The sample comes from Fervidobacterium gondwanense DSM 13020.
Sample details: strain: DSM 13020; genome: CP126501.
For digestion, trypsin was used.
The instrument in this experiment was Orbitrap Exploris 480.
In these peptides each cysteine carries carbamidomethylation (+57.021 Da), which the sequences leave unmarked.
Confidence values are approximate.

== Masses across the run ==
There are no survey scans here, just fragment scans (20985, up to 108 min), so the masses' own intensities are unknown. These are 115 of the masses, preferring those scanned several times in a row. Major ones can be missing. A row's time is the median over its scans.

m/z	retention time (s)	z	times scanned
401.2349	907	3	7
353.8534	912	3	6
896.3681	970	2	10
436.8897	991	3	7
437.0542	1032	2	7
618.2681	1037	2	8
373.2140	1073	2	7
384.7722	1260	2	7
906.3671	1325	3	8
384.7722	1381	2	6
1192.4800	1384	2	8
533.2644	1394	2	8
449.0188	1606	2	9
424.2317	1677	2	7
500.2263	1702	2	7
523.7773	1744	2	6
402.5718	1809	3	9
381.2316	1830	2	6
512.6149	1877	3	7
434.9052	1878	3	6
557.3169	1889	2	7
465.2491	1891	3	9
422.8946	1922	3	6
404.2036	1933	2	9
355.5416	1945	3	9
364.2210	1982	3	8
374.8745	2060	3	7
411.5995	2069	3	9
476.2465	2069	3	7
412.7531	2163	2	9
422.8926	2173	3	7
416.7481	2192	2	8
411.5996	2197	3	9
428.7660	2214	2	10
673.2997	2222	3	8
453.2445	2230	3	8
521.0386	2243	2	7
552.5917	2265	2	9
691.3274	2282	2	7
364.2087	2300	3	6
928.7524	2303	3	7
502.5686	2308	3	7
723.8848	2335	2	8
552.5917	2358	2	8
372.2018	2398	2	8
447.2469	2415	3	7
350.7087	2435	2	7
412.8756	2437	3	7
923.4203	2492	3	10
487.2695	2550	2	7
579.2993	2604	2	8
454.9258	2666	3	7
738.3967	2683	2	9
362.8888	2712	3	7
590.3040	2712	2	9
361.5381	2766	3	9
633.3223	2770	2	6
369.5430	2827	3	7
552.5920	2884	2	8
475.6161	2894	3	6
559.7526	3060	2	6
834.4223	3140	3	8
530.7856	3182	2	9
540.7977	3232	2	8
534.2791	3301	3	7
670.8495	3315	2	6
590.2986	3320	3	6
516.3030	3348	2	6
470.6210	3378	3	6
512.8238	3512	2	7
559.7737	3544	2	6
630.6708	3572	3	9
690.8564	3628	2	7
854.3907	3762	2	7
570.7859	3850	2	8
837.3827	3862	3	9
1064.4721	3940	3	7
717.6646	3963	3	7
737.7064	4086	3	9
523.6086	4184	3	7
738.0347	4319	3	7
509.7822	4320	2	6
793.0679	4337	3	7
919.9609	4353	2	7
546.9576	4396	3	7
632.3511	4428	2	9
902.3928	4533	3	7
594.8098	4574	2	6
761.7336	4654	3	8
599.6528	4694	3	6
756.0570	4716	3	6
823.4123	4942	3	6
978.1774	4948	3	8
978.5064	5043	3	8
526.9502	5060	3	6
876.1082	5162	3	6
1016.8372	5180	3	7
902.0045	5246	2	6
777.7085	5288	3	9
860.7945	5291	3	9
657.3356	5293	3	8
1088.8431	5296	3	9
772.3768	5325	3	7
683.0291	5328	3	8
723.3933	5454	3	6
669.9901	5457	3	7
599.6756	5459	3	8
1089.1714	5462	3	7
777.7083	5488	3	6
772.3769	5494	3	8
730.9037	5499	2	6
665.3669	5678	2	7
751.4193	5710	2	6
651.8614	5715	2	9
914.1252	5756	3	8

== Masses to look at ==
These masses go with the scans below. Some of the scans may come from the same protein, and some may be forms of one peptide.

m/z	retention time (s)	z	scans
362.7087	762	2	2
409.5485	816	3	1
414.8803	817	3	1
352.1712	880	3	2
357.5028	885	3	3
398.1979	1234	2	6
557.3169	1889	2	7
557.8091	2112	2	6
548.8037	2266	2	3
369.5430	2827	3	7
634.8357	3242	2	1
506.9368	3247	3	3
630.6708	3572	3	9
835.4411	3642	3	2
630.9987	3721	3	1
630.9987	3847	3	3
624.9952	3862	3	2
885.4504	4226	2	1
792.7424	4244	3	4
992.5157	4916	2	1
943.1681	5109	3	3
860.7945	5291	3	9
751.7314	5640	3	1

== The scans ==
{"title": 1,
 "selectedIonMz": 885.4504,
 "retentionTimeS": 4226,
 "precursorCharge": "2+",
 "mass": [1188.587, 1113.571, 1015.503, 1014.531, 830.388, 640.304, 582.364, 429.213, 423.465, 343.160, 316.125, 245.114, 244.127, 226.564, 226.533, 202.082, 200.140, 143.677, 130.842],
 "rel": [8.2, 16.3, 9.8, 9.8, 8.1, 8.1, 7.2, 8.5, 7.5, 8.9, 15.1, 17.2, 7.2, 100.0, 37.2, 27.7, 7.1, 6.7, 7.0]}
Fragment matches: 245.114 [y2] | 830.388 [y7] | 1113.571 [y10] | 202.082 [b2] | 316.125 [b3] | 429.213 [b4] | 640.304 [b6-NH3] | 343.160 [internal IND]
Peptide call: NSNIEVVAINDLDKPE
Assignment confidence: 90%
Protein: Glyceraldehyde-3-phosphate dehydrogenase (SAMN02745226_01588, A0A1M7T5U4)

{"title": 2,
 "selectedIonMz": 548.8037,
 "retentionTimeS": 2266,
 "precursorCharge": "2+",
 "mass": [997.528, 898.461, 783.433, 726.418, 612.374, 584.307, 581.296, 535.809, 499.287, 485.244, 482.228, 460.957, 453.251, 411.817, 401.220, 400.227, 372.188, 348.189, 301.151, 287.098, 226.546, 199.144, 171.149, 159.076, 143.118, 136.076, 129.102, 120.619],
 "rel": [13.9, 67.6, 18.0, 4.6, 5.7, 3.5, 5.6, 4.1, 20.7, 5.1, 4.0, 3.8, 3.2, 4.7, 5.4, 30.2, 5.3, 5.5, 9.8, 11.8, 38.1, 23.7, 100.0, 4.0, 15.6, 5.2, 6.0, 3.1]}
Fragment matches: 301.151 [y3] | 499.287 [y5] | 612.374 [y6] | 726.418 [y7] | 783.433 [y8] | 898.461 [y9] | 997.528 [y10] | 199.144 [b2] | 485.244 [b5] | 129.102 [y1-H2O] | 581.296 [b6-NH3] | 171.149 [a2] | 287.098 [internal DGN]
Peptide call: VVDGNIVVN(-nh3)GK
Assignment confidence: 75%
Protein: Glyceraldehyde-3-phosphate dehydrogenase (SAMN02745226_01588, A0A1M7T5U4), if the peptide is right

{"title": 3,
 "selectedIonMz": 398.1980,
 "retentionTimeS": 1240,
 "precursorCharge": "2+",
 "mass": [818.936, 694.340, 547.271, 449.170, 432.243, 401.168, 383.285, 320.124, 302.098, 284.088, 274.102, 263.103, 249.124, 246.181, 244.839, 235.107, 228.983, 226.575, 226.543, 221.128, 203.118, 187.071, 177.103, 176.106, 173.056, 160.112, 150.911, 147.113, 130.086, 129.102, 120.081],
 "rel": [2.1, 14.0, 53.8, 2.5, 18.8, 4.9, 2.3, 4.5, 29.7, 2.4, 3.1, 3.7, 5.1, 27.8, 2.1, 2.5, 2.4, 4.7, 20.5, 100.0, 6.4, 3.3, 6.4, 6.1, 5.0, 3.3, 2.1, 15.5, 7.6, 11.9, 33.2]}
Fragment matches: 147.113 [y1] | 246.181 [y2] | 432.243 [y4] | 547.271 [y5] | 694.340 [y6] | 249.124 [b2] | 129.102 [y1-H2O] | 130.086 [y1-NH3] | 221.128 [a2] | 173.056 [internal DG] | 187.071 [internal GE] | 235.107 [internal FD-CO] | 263.103 [internal FD] | 284.088 [internal DGE-H2O] | 302.098 [internal DGE] | 320.124 [internal FDG] | 401.168 [internal DGEV] | 120.081 [F immonium]
Peptide call: TFDGEVK
Assignment confidence: 99%
Protein: Glyceraldehyde-3-phosphate dehydrogenase (SAMN02745226_01588, A0A1M7T5U4)

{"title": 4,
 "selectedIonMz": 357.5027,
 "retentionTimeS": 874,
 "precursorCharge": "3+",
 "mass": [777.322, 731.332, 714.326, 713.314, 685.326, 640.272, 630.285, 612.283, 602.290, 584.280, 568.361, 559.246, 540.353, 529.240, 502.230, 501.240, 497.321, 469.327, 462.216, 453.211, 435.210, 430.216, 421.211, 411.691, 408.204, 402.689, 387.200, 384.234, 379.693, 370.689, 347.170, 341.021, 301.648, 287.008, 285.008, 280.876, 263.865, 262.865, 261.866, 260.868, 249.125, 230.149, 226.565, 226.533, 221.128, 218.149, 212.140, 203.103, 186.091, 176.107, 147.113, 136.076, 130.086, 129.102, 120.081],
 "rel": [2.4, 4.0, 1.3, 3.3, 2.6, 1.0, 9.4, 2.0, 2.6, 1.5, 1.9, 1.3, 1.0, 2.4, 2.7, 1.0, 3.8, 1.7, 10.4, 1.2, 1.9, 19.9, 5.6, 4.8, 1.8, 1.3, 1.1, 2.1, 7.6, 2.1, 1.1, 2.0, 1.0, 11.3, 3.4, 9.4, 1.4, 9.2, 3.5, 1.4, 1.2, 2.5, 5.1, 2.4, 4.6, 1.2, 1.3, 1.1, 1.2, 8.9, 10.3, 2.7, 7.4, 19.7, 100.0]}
Fragment matches: 147.113 [y1] | 347.170 [y6++] | 411.691 [y7++] | 462.216 [y8++] | 249.125 [b2] | 129.102 [y1-H2O] | 130.086 [y1-NH3] | 230.149 [y2-CH4SO] | 379.693 [y7-CH4SO++] | 402.689 [y7-H2O++] | 430.216 [y8-CH4SO++] | 453.211 [y8-H2O++] | 221.128 [a2] | 387.200 [internal TER] | 120.081 [F immonium]
Peptide call: FTERDGAM(ox)K
Assignment confidence: 95%
Protein: Glyceraldehyde-3-phosphate dehydrogenase (SAMN02745226_01588, A0A1M7T5U4)

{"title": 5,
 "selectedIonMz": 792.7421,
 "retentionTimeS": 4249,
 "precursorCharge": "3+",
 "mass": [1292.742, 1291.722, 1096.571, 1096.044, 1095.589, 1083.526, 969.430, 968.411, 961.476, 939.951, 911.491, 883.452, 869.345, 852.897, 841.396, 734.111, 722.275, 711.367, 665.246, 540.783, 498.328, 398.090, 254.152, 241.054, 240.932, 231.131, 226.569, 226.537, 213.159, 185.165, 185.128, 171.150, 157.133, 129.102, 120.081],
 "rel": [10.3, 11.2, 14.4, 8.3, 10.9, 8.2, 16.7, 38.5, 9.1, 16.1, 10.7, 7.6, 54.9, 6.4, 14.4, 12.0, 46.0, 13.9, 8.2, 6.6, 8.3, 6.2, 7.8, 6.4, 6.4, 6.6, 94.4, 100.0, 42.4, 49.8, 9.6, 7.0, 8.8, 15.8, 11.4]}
Fragment matches: 722.275 [y6] | 869.345 [y7] | 968.411 [y8] | 939.951 [y17++] | 213.159 [b2] | 498.328 [b5] | 129.102 [y1-H2O] | 1291.722 [b13-H2O] | 185.165 [a2] | 120.081 [F immonium]
Peptide call: VIITAPAKGEDITVVFGCNEDK
Assignment confidence: 90%
Protein: Glyceraldehyde-3-phosphate dehydrogenase (SAMN02745226_01588, A0A1M7T5U4)

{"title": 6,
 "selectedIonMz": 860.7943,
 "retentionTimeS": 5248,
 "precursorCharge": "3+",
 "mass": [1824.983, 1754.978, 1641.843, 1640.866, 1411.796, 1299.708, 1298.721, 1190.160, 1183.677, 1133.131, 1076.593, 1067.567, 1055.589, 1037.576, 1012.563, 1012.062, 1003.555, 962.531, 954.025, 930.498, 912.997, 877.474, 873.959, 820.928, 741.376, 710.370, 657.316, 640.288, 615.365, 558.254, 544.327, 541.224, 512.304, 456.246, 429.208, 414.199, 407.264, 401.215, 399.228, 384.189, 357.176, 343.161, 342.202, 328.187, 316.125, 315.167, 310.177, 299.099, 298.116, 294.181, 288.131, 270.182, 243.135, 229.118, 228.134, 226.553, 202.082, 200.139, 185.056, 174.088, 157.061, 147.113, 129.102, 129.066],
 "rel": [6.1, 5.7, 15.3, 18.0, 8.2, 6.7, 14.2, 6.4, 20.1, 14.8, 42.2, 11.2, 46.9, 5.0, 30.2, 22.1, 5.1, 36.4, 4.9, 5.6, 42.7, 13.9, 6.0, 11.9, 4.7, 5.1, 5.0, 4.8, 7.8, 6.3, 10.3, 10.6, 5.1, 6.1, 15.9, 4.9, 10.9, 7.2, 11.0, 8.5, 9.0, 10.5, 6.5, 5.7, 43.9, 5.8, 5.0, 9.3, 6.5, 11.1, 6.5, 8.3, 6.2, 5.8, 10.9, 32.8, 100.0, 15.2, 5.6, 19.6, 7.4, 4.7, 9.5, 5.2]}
Against scan 1, the neutral mass is about 810.47 Da heavier. The peaks in common include scan 1's b2, b3 and b4. Shifted by that mass: that scan's y2 to 1055.589 (y9 here), y7 to 1640.866 (y14 here).
Fragment matches: 147.113 [y1] | 294.181 [y2] | 407.264 [y3] | 544.327 [y4] | 615.365 [y5] | 1055.589 [y9] | 1183.677 [y10] | 1298.721 [y11] | 1411.796 [y12] | 1640.866 [y14] | 820.928 [y14++] | 877.474 [y15++] | 1824.983 [y16] | 912.997 [y16++] | 962.531 [y17++] | 1012.062 [y18++] | 1076.593 [y19++] | 1133.131 [y20++] | 1190.160 [y21++] | 202.082 [b2] | 316.125 [b3] | 429.208 [b4] | 558.254 [b5] | 657.316 [b6] | 129.102 [y1-H2O] | 1037.576 [y9-H2O] | 954.025 [y17-NH3++] | 1003.555 [y18-NH3++] | 1067.567 [y19-H2O++] | 185.056 [b2-NH3] | 298.116 [b3-H2O] | 299.099 [b3-NH3] | 541.224 [b5-NH3] | 640.288 [b6-NH3] | 174.088 [a2] | 288.131 [a3] | 401.215 [a4] | 200.139 [internal NI-CO] | 228.134 [internal NI] | 229.118 [internal EV] | 243.135 [internal IE] | 270.182 [internal VVA] | 310.177 [internal EVV-H2O] | 315.167 [internal SNI] | 328.187 [internal EVV] | 342.202 [internal IEV] | 343.161 [internal IND] | 357.176 [internal NIE] | 414.199 [internal AIND] | 456.246 [internal NIEV] | 1012.563 [y18++ iso1]
Peptide call: NSNIEVVAINDLDKPETLAHLFK
Assignment confidence: 99%
Protein: Glyceraldehyde-3-phosphate dehydrogenase (SAMN02745226_01588, A0A1M7T5U4)

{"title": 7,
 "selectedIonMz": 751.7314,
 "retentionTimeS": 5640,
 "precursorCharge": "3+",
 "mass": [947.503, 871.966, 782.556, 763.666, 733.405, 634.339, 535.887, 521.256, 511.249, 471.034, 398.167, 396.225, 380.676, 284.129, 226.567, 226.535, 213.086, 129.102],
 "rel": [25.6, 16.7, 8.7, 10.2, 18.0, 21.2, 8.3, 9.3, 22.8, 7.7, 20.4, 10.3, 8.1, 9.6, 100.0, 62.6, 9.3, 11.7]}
Fragment matches: 521.256 [y5] | 634.339 [y6] | 733.405 [y7] | 947.503 [y9] | 871.966 [y16++] | 213.086 [b2] | 398.167 [b4] | 511.249 [b5] | 129.102 [y1-H2O] | 396.225 [internal PANL]
Peptide call: DPANLPWKDLGVDVVIESTGK
Assignment confidence: 90%
Protein: Glyceraldehyde-3-phosphate dehydrogenase (SAMN02745226_01588, A0A1M7T5U4)

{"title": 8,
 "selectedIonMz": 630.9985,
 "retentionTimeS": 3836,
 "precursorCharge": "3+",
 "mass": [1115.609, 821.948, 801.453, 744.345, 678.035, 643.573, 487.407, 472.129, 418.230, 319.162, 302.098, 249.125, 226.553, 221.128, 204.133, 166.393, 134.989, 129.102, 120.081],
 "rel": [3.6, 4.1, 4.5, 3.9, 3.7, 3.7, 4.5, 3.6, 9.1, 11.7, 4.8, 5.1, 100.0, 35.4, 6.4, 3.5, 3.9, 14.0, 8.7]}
Fragment matches: 204.133 [y2] | 319.162 [y3] | 418.230 [y4] | 801.453 [y8] | 821.948 [y16++] | 249.125 [b2] | 129.102 [y1-H2O] | 221.128 [a2] | 302.098 [internal DGE] | 120.081 [F immonium]
Peptide call: TFDGEVKVVDGNIVVN(deam)GK
Assignment confidence: 90%
Protein: Glyceraldehyde-3-phosphate dehydrogenase (SAMN02745226_01588, A0A1M7T5U4)

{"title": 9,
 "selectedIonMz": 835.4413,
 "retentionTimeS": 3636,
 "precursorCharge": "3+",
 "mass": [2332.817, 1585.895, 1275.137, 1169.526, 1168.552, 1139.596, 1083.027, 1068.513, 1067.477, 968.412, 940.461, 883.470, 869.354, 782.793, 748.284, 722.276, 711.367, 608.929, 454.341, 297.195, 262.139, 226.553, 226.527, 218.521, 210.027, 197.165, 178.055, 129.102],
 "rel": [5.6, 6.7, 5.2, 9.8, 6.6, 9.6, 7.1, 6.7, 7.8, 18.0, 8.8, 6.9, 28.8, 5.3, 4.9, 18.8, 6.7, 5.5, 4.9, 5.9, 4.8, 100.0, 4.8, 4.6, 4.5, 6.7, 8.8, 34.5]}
Compared with scan 5, the neutral mass is about 128.10 Da heavier. The peaks in common include scan 5's y6, y7 and y8.
Fragment matches: 262.139 [y2] | 722.276 [y6] | 869.354 [y7] | 968.412 [y8] | 1067.477 [y9] | 1168.552 [y10] | 454.341 [b4] | 129.102 [y1-H2O]
Peptide call: KVIITAPAKGEDITVVFGCNEDK
Assignment confidence: 90%
Protein: Glyceraldehyde-3-phosphate dehydrogenase (SAMN02745226_01588, A0A1M7T5U4)

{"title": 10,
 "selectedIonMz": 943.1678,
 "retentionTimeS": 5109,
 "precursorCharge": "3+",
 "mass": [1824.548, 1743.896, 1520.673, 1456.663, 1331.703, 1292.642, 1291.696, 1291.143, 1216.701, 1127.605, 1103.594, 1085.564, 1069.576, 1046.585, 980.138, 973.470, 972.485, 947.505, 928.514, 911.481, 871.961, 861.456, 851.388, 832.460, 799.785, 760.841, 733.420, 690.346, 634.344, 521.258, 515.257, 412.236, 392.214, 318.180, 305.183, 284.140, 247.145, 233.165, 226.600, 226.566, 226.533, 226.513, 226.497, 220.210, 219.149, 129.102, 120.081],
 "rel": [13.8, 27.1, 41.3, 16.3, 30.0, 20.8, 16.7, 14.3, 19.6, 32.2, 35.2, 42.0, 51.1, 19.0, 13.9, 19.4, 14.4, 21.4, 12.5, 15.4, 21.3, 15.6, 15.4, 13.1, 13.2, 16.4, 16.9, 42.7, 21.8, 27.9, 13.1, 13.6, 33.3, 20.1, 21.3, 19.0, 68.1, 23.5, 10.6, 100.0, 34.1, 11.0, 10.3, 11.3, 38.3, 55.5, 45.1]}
Relative to scan 7, this peptide measures about 574.31 Da heavier. Shared peaks include that scan's y5, y6, y7, y9 and y16++. Shifted by that mass: that scan's b4 to 972.485 (b9 here), b5 to 1085.564 (b10 here).
Fragment matches: 305.183 [y3] | 392.214 [y4] | 521.258 [y5] | 634.344 [y6] | 733.420 [y7] | 947.505 [y9] | 1046.585 [y10] | 1103.594 [y11] | 1216.701 [y12] | 1331.703 [y13] | 871.961 [y16++] | 928.514 [y17++] | 1069.576 [y20++] | 247.145 [b2] | 318.180 [b3] | 690.346 [b6] | 972.485 [b9] | 1085.564 [b10] | 129.102 [y1-H2O] | 219.149 [a2] | 284.140 [internal PW] | 412.236 [internal PWK] | 120.081 [F immonium]
Peptide call: VFAEKDPANLPWKDLGVDVVIESTGK
Assignment confidence: 99%
Protein: Glyceraldehyde-3-phosphate dehydrogenase (SAMN02745226_01588, A0A1M7T5U4)

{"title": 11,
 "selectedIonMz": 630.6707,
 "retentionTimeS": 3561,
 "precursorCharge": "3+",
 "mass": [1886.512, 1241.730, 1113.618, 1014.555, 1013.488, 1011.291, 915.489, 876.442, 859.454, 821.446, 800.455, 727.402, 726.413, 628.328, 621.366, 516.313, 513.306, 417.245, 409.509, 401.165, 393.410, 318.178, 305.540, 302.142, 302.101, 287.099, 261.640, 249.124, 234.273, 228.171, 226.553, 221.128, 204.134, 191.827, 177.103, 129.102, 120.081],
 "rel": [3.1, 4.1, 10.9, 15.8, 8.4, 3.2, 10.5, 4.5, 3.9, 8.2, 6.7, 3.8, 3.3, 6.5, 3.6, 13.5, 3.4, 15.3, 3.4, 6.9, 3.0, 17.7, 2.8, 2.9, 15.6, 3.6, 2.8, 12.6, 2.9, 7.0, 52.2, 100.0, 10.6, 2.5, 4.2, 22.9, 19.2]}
Compared with scan 8, the neutral mass is about 0.98 Da lighter. The peaks in common include that scan's b2 and y2. Shifted by that mass, divided by the ion's charge: that scan's y3 to 318.178, y4 to 417.245, y8 to 800.455, y16++ to 821.446.
Fragment matches: 204.134 [y2] | 318.178 [y3] | 417.245 [y4] | 516.313 [y5] | 800.455 [y8] | 915.489 [y9] | 1014.555 [y10] | 1113.618 [y11] | 1241.730 [y12] | 621.366 [y12++] | 821.446 [y16++] | 249.124 [b2] | 876.442 [b8] | 129.102 [y1-H2O] | 726.413 [y7-NH3] | 221.128 [a2] | 228.171 [internal VK] | 287.099 [internal DGN] | 401.165 [internal DGEV] | 120.081 [F immonium]
Peptide call: TFDGEVKVVDGNIVVNGK
Assignment confidence: 99%
Protein: Glyceraldehyde-3-phosphate dehydrogenase (SAMN02745226_01588, A0A1M7T5U4)

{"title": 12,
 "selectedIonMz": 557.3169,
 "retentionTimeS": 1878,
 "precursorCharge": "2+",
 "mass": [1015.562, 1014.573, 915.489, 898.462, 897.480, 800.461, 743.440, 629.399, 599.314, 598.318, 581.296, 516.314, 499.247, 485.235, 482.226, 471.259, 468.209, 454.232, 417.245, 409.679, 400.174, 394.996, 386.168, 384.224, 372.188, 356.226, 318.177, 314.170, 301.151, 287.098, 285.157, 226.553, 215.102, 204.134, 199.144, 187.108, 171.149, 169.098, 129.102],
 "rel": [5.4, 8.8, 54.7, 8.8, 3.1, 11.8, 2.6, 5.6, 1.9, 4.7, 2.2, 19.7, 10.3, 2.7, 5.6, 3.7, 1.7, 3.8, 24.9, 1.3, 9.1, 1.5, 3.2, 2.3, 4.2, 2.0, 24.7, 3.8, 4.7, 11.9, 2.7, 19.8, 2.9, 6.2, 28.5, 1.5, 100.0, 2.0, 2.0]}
Relative to scan 11, the neutral mass is about 776.37 Da lighter. Recurring here: scan 11's y2, y3, y4, y5, y8 and y9.
Fragment matches: 204.134 [y2] | 318.177 [y3] | 417.245 [y4] | 516.314 [y5] | 629.399 [y6] | 743.440 [y7] | 800.461 [y8] | 915.489 [y9] | 199.144 [b2] | 314.170 [b3] | 485.235 [b5] | 598.318 [b6] | 129.102 [y1-H2O] | 187.108 [y2-NH3] | 301.151 [y3-NH3] | 897.480 [y9-H2O] | 898.462 [y9-NH3] | 468.209 [b5-NH3] | 581.296 [b6-NH3] | 171.149 [a2] | 215.102 [internal VD] | 285.157 [internal GNI] | 287.098 [internal DGN] | 384.224 [internal GNIV] | 386.168 [internal VDGN]
Peptide call: VVDGNIVVNGK
Assignment confidence: 99%
Protein: Glyceraldehyde-3-phosphate dehydrogenase (SAMN02745226_01588, A0A1M7T5U4)

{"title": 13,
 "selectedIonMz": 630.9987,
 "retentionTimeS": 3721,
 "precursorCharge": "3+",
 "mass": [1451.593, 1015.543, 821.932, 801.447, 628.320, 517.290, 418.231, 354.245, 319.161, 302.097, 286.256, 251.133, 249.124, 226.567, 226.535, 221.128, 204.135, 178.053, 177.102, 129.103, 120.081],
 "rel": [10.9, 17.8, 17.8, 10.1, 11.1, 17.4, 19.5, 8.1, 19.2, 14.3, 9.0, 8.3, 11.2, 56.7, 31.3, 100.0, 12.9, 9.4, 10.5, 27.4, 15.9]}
Same precursor as scan 8, but 2 min earlier. The peaks in common include scan 8's b2, y2, y3, y4, y8 and y16++.
Fragment matches: 204.135 [y2] | 319.161 [y3] | 418.231 [y4] | 801.447 [y8] | 1015.543 [y10] | 821.932 [y16++] | 249.124 [b2] | 129.103 [y1-H2O] | 221.128 [a2] | 302.097 [internal DGE] | 120.081 [F immonium]
Peptide call: TFDGEVKVVDGNIVVN(deam)GK
Assignment confidence: 90%
Protein: Glyceraldehyde-3-phosphate dehydrogenase (SAMN02745226_01588, A0A1M7T5U4)

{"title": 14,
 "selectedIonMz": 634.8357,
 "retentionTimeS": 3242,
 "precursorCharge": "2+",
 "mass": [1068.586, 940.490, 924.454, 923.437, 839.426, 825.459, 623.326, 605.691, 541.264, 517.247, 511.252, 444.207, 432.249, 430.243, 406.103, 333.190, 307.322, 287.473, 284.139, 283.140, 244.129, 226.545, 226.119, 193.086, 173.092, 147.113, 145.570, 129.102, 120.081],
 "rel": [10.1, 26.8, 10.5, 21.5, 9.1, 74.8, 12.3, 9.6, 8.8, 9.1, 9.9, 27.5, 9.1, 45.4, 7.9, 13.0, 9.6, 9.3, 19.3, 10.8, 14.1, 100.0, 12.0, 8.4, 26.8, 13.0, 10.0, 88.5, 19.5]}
Fragment matches: 147.113 [y1] | 333.190 [y2] | 430.243 [y3] | 825.459 [y7] | 940.490 [y8] | 1068.586 [y9] | 444.207 [b4] | 541.264 [b5] | 839.426 [b8] | 129.102 [y1-H2O] | 173.092 [a2] | 283.140 [internal PAN]
Peptide call: AEKDPANLPWK
Assignment confidence: 99%
Protein: Glyceraldehyde-3-phosphate dehydrogenase (SAMN02745226_01588, A0A1M7T5U4)

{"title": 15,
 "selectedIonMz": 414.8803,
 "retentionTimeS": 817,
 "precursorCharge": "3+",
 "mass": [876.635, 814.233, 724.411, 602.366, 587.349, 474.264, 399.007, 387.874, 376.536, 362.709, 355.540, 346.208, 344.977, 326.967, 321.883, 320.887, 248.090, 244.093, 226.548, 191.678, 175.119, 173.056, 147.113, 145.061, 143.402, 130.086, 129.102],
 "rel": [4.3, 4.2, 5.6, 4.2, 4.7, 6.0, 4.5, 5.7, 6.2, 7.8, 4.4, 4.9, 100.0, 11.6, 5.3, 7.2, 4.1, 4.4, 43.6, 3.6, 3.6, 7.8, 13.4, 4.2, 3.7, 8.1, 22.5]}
Fragment matches: 147.113 [y1] | 346.208 [y4] | 474.264 [y5] | 587.349 [y6] | 724.411 [y7] | 362.709 [y7++] | 376.536 [y11+++] | 173.056 [b2] | 244.093 [b3] | 129.102 [y1-H2O] | 130.086 [y1-NH3] | 145.061 [a2]
Peptide call: DGAM(ox)KHIQAGAK
Assignment confidence: 99%
Protein: Glyceraldehyde-3-phosphate dehydrogenase (SAMN02745226_01588, A0A1M7T5U4)

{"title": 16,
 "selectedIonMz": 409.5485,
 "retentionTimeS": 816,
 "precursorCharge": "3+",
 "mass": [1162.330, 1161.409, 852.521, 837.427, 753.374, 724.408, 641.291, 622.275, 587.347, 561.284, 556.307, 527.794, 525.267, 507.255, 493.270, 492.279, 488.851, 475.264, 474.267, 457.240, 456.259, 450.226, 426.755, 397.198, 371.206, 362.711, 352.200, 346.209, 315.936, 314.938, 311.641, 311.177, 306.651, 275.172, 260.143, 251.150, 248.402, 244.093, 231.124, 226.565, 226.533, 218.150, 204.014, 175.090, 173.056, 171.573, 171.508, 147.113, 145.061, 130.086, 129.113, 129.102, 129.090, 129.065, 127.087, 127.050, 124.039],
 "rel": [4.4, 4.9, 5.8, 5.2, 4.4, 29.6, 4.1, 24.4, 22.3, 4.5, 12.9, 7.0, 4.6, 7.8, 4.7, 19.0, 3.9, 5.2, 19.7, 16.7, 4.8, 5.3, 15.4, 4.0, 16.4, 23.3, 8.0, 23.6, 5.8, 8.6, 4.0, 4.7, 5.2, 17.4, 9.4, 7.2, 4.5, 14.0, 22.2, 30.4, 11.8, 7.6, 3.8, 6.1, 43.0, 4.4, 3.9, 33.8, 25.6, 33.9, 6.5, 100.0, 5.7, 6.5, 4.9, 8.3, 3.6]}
Against scan 15, the neutral mass is about 16.00 Da lighter. Shared peaks include scan 15's b2, b3, y1, y4, y5, y6, y7 and y7++. Shifted by that mass, divided by the ion's charge: that scan's y11+++ to 371.206.
Fragment matches: 147.113 [y1] | 218.150 [y2] | 275.172 [y3] | 346.209 [y4] | 474.267 [y5] | 587.347 [y6] | 724.408 [y7] | 362.711 [y7++] | 426.755 [y8++] | 492.279 [y9++] | 527.794 [y10++] | 352.200 [y10+++] | 556.307 [y11++] | 371.206 [y11+++] | 173.056 [b2] | 244.093 [b3] | 753.374 [b7] | 129.102 [y1-H2O] | 130.086 [y1-NH3] | 457.240 [y5-NH3] | 622.275 [b6-H2O] | 311.641 [b6-H2O++] | 145.061 [a2] | 129.065 [internal GA] | 251.150 [internal HI] | 260.143 [internal MK]
Peptide call: DGAMKHIQAGAK
Assignment confidence: 99%
Protein: Glyceraldehyde-3-phosphate dehydrogenase (SAMN02745226_01588, A0A1M7T5U4)

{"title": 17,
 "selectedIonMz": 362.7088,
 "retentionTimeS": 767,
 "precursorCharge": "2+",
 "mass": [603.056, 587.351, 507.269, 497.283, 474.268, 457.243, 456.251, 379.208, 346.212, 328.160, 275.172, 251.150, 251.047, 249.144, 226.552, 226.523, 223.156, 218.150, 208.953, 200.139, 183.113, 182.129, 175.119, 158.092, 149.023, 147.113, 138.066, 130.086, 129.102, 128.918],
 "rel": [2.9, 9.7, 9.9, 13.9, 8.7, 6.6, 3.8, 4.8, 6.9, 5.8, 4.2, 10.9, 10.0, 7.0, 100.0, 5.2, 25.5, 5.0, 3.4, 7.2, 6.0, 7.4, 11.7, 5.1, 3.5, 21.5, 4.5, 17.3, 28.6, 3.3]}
Compared with scan 16, the neutral mass is about 502.22 Da lighter. Shared peaks include scan 16's y1, y2, y3, y4, y5 and y6. Moved by the same mass: that scan's b7 to 251.150 (b2 here).
Fragment matches: 147.113 [y1] | 218.150 [y2] | 275.172 [y3] | 346.212 [y4] | 474.268 [y5] | 587.351 [y6] | 251.150 [b2] | 379.208 [b3] | 507.269 [b5] | 129.102 [y1-H2O] | 130.086 [y1-NH3] | 200.139 [y2-H2O] | 457.243 [y5-NH3] | 223.156 [a2] | 328.160 [internal QAGA]
Peptide call: HIQAGAK
Assignment confidence: 99%
Protein: Glyceraldehyde-3-phosphate dehydrogenase (SAMN02745226_01588, A0A1M7T5U4)

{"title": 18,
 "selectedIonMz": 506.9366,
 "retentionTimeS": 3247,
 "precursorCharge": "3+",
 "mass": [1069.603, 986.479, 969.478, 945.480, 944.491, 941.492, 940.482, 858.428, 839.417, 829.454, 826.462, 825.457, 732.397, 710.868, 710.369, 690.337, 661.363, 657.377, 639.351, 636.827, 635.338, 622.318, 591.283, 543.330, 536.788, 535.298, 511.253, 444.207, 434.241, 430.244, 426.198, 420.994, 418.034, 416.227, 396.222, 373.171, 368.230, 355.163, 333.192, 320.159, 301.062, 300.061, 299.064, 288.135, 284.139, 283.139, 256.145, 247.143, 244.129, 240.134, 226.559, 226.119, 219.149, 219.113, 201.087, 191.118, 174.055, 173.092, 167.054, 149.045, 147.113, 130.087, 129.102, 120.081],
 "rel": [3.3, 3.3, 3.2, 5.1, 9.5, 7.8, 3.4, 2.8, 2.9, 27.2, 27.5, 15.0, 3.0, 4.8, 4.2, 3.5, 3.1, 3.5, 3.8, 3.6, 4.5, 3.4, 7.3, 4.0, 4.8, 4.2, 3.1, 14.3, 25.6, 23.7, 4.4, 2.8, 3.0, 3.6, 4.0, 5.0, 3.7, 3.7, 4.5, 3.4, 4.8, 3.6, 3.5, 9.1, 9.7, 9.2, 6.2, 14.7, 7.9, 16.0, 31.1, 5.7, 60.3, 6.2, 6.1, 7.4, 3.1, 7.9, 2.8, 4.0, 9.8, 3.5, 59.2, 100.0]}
Fragment matches: none
Peptide call: not identified

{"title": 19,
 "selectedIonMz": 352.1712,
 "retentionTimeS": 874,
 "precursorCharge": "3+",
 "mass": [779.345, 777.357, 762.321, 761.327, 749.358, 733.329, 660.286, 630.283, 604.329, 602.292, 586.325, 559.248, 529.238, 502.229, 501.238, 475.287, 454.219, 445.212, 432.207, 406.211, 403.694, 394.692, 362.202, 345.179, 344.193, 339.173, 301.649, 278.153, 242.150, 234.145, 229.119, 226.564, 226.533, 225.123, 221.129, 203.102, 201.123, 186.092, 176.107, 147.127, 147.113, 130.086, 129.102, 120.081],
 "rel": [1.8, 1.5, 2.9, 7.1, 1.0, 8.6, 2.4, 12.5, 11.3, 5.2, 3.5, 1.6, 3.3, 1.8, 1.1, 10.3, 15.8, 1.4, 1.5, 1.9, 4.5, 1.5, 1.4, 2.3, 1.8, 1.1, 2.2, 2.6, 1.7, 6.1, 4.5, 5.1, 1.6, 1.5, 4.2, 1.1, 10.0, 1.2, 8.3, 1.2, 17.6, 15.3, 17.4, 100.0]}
Compared with scan 4, this peptide measures about 15.99 Da lighter. The peaks in common include scan 4's y1. Shifted by that mass, divided by the ion's charge: scan 4's y6++ to 339.173, y7++ to 403.694, y8++ to 454.219.
Fragment matches: 147.113 [y1] | 278.153 [y2] | 406.211 [y4] | 339.173 [y6++] | 403.694 [y7++] | 454.219 [y8++] | 777.357 [b7] | 129.102 [y1-H2O] | 130.086 [y1-NH3] | 394.692 [y7-H2O++] | 445.212 [y8-H2O++] | 221.129 [a2] | 749.358 [a7] | 502.229 [internal TERD] | 120.081 [F immonium]
Peptide call: FTERDGAMK
Assignment confidence: 99%
Protein: Glyceraldehyde-3-phosphate dehydrogenase (SAMN02745226_01588, A0A1M7T5U4)

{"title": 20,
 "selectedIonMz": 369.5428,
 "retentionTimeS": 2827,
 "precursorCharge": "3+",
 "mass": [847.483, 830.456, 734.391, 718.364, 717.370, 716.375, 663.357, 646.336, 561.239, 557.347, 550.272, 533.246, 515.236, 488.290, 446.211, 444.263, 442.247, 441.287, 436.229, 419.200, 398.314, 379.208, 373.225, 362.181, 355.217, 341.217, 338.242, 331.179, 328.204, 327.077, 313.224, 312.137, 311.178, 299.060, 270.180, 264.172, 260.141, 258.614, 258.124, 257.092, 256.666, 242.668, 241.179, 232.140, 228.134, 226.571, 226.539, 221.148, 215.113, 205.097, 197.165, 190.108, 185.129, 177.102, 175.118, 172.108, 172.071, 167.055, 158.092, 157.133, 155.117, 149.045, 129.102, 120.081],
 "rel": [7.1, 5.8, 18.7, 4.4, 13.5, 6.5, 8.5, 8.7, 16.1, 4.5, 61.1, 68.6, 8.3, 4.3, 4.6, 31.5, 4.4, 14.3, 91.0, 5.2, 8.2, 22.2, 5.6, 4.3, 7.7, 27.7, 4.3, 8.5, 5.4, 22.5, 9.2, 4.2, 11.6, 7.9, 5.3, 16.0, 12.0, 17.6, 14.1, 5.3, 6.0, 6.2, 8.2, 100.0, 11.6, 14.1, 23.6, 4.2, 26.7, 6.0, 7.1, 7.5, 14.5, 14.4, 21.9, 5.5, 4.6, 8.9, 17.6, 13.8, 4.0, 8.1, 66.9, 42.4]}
Fragment matches: 175.118 [y1] | 232.140 [y2] | 379.208 [y3] | 190.108 [y3++] | 436.229 [y4] | 550.272 [y5] | 663.357 [y6] | 734.391 [y7] | 847.483 [y8] | 488.290 [y9++] | 260.141 [b2] | 373.225 [b3] | 444.263 [b4] | 557.347 [b5] | 158.092 [y1-NH3] | 215.113 [y2-NH3] | 362.181 [y3-NH3] | 419.200 [y4-NH3] | 533.246 [y5-NH3] | 646.336 [y6-NH3] | 717.370 [y7-NH3] | 830.456 [y8-NH3] | 355.217 [b3-H2O] | 157.133 [internal IA-CO] | 172.071 [internal NG] | 177.102 [internal GF-CO] | 185.129 [internal IA] | 205.097 [internal GF] | 228.134 [internal IN] | 313.224 [internal KIA] | 120.081 [F immonium]
Peptide call: MKIAINGFGR
Assignment confidence: 99%
Protein: Glyceraldehyde-3-phosphate dehydrogenase (SAMN02745226_01588, A0A1M7T5U4)

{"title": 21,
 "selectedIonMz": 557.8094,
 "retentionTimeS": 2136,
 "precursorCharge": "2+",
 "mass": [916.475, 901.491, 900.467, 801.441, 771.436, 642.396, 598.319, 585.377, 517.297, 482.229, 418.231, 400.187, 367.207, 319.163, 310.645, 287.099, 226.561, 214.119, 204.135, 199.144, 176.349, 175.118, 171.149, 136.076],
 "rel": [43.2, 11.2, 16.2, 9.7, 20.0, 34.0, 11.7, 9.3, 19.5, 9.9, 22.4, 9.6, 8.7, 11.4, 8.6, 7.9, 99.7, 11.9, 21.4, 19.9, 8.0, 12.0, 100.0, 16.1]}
Relative to scan 12, the neutral mass is about 0.98 Da heavier. Shared peaks include that scan's b2, b6 and y2. Moved by the same mass: that scan's y3 to 319.163, y4 to 418.231, y5 to 517.297, y8 to 801.441, y9 to 916.475.
Fragment matches: 204.135 [y2] | 319.163 [y3] | 418.231 [y4] | 517.297 [y5] | 801.441 [y8] | 916.475 [y9] | 199.144 [b2] | 598.319 [b6] | 171.149 [a2] | 287.099 [internal DGN]
Peptide call: VVDGNIVVN(deam)GK
Assignment confidence: 99%
Protein: Glyceraldehyde-3-phosphate dehydrogenase (SAMN02745226_01588, A0A1M7T5U4)

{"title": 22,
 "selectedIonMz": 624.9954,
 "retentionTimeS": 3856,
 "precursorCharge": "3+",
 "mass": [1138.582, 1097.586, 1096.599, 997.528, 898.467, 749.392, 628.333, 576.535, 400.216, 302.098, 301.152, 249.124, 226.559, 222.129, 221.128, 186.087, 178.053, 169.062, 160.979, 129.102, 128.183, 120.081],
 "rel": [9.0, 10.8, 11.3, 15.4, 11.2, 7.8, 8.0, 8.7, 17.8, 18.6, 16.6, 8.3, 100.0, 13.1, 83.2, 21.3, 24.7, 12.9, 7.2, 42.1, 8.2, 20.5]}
Fragment matches: 301.152 [y3] | 400.216 [y4] | 898.467 [y9] | 997.528 [y10] | 1096.599 [y11] | 249.124 [b2] | 129.102 [y1-H2O] | 221.128 [a2] | 302.098 [internal DGE] | 120.081 [F immonium] | 222.129 [a2 iso1]
Peptide call: TFDGEVKVVDGNIVVN(-nh3)GK
Assignment confidence: 35%
Protein: Glyceraldehyde-3-phosphate dehydrogenase (SAMN02745226_01588, A0A1M7T5U4), if the peptide is right

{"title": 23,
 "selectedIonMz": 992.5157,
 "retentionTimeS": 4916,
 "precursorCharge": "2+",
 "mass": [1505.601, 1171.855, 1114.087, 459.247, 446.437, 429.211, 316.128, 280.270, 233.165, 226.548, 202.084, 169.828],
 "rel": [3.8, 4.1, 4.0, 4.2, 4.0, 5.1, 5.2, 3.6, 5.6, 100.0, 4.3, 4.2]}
Against scan 1, the neutral mass is about 214.13 Da heavier. Shared peaks include scan 1's b2, b3 and b4. Moved by the same mass: scan 1's y2 to 459.247 (y4 here).
Fragment matches: 459.247 [y4] | 202.084 [b2] | 316.128 [b3] | 429.211 [b4]
Peptide call: NSNIEVVAINDLDKPETL
Assignment confidence: 60%
Protein: Glyceraldehyde-3-phosphate dehydrogenase (SAMN02745226_01588, A0A1M7T5U4), if the peptide is right

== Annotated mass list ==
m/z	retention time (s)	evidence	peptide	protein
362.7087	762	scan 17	HIQAGAK	Glyceraldehyde-3-phosphate dehydrogenase (A0A1M7T5U4)
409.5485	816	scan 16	DGAMKHIQAGAK	Glyceraldehyde-3-phosphate dehydrogenase (A0A1M7T5U4)
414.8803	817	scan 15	DGAM(ox)KHIQAGAK	Glyceraldehyde-3-phosphate dehydrogenase (A0A1M7T5U4)
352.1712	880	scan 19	FTERDGAMK	Glyceraldehyde-3-phosphate dehydrogenase (A0A1M7T5U4)
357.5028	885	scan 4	FTERDGAM(ox)K	Glyceraldehyde-3-phosphate dehydrogenase (A0A1M7T5U4)
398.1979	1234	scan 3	TFDGEVK	Glyceraldehyde-3-phosphate dehydrogenase (A0A1M7T5U4)
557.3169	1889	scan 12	VVDGNIVVNGK	Glyceraldehyde-3-phosphate dehydrogenase (A0A1M7T5U4)
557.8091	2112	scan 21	VVDGNIVVN(deam)GK	Glyceraldehyde-3-phosphate dehydrogenase (A0A1M7T5U4)
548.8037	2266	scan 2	VVDGNIVVN(-nh3)GK (uncertain)	Glyceraldehyde-3-phosphate dehydrogenase (A0A1M7T5U4), if the peptide is right
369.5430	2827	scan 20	MKIAINGFGR	Glyceraldehyde-3-phosphate dehydrogenase (A0A1M7T5U4)
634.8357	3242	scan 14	AEKDPANLPWK	Glyceraldehyde-3-phosphate dehydrogenase (A0A1M7T5U4)
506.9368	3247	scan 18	unassigned	-
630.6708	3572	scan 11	TFDGEVKVVDGNIVVNGK	Glyceraldehyde-3-phosphate dehydrogenase (A0A1M7T5U4)
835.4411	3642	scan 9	KVIITAPAKGEDITVVFGCNEDK	Glyceraldehyde-3-phosphate dehydrogenase (A0A1M7T5U4)
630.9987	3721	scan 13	TFDGEVKVVDGNIVVN(deam)GK	Glyceraldehyde-3-phosphate dehydrogenase (A0A1M7T5U4)
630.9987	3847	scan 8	TFDGEVKVVDGNIVVN(deam)GK	Glyceraldehyde-3-phosphate dehydrogenase (A0A1M7T5U4)
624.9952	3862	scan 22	TFDGEVKVVDGNIVVN(-nh3)GK (only a guess)	Glyceraldehyde-3-phosphate dehydrogenase (A0A1M7T5U4), if the peptide is right
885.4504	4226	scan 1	NSNIEVVAINDLDKPE	Glyceraldehyde-3-phosphate dehydrogenase (A0A1M7T5U4)
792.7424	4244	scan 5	VIITAPAKGEDITVVFGCNEDK	Glyceraldehyde-3-phosphate dehydrogenase (A0A1M7T5U4)
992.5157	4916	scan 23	NSNIEVVAINDLDKPETL (uncertain)	Glyceraldehyde-3-phosphate dehydrogenase (A0A1M7T5U4), if the peptide is right
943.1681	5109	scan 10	VFAEKDPANLPWKDLGVDVVIESTGK	Glyceraldehyde-3-phosphate dehydrogenase (A0A1M7T5U4)
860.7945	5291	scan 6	NSNIEVVAINDLDKPETLAHLFK	Glyceraldehyde-3-phosphate dehydrogenase (A0A1M7T5U4)
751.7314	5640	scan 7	DPANLPWKDLGVDVVIESTGK	Glyceraldehyde-3-phosphate dehydrogenase (A0A1M7T5U4)

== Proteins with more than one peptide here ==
- Scans 1, 3, 4, 5, 6, 7, 8, 9, 10, 11, 12, 13, 14, 15, 16, 17, 19, 20 and 21: 14 peptides of Glyceraldehyde-3-phosphate dehydrogenase (SAMN02745226_01588, A0A1M7T5U4). These scans cover residues 1-10, 23-45, 52-69 and 73-137 of its 332 residues. Scans 2, 22 and 23 may belong here too.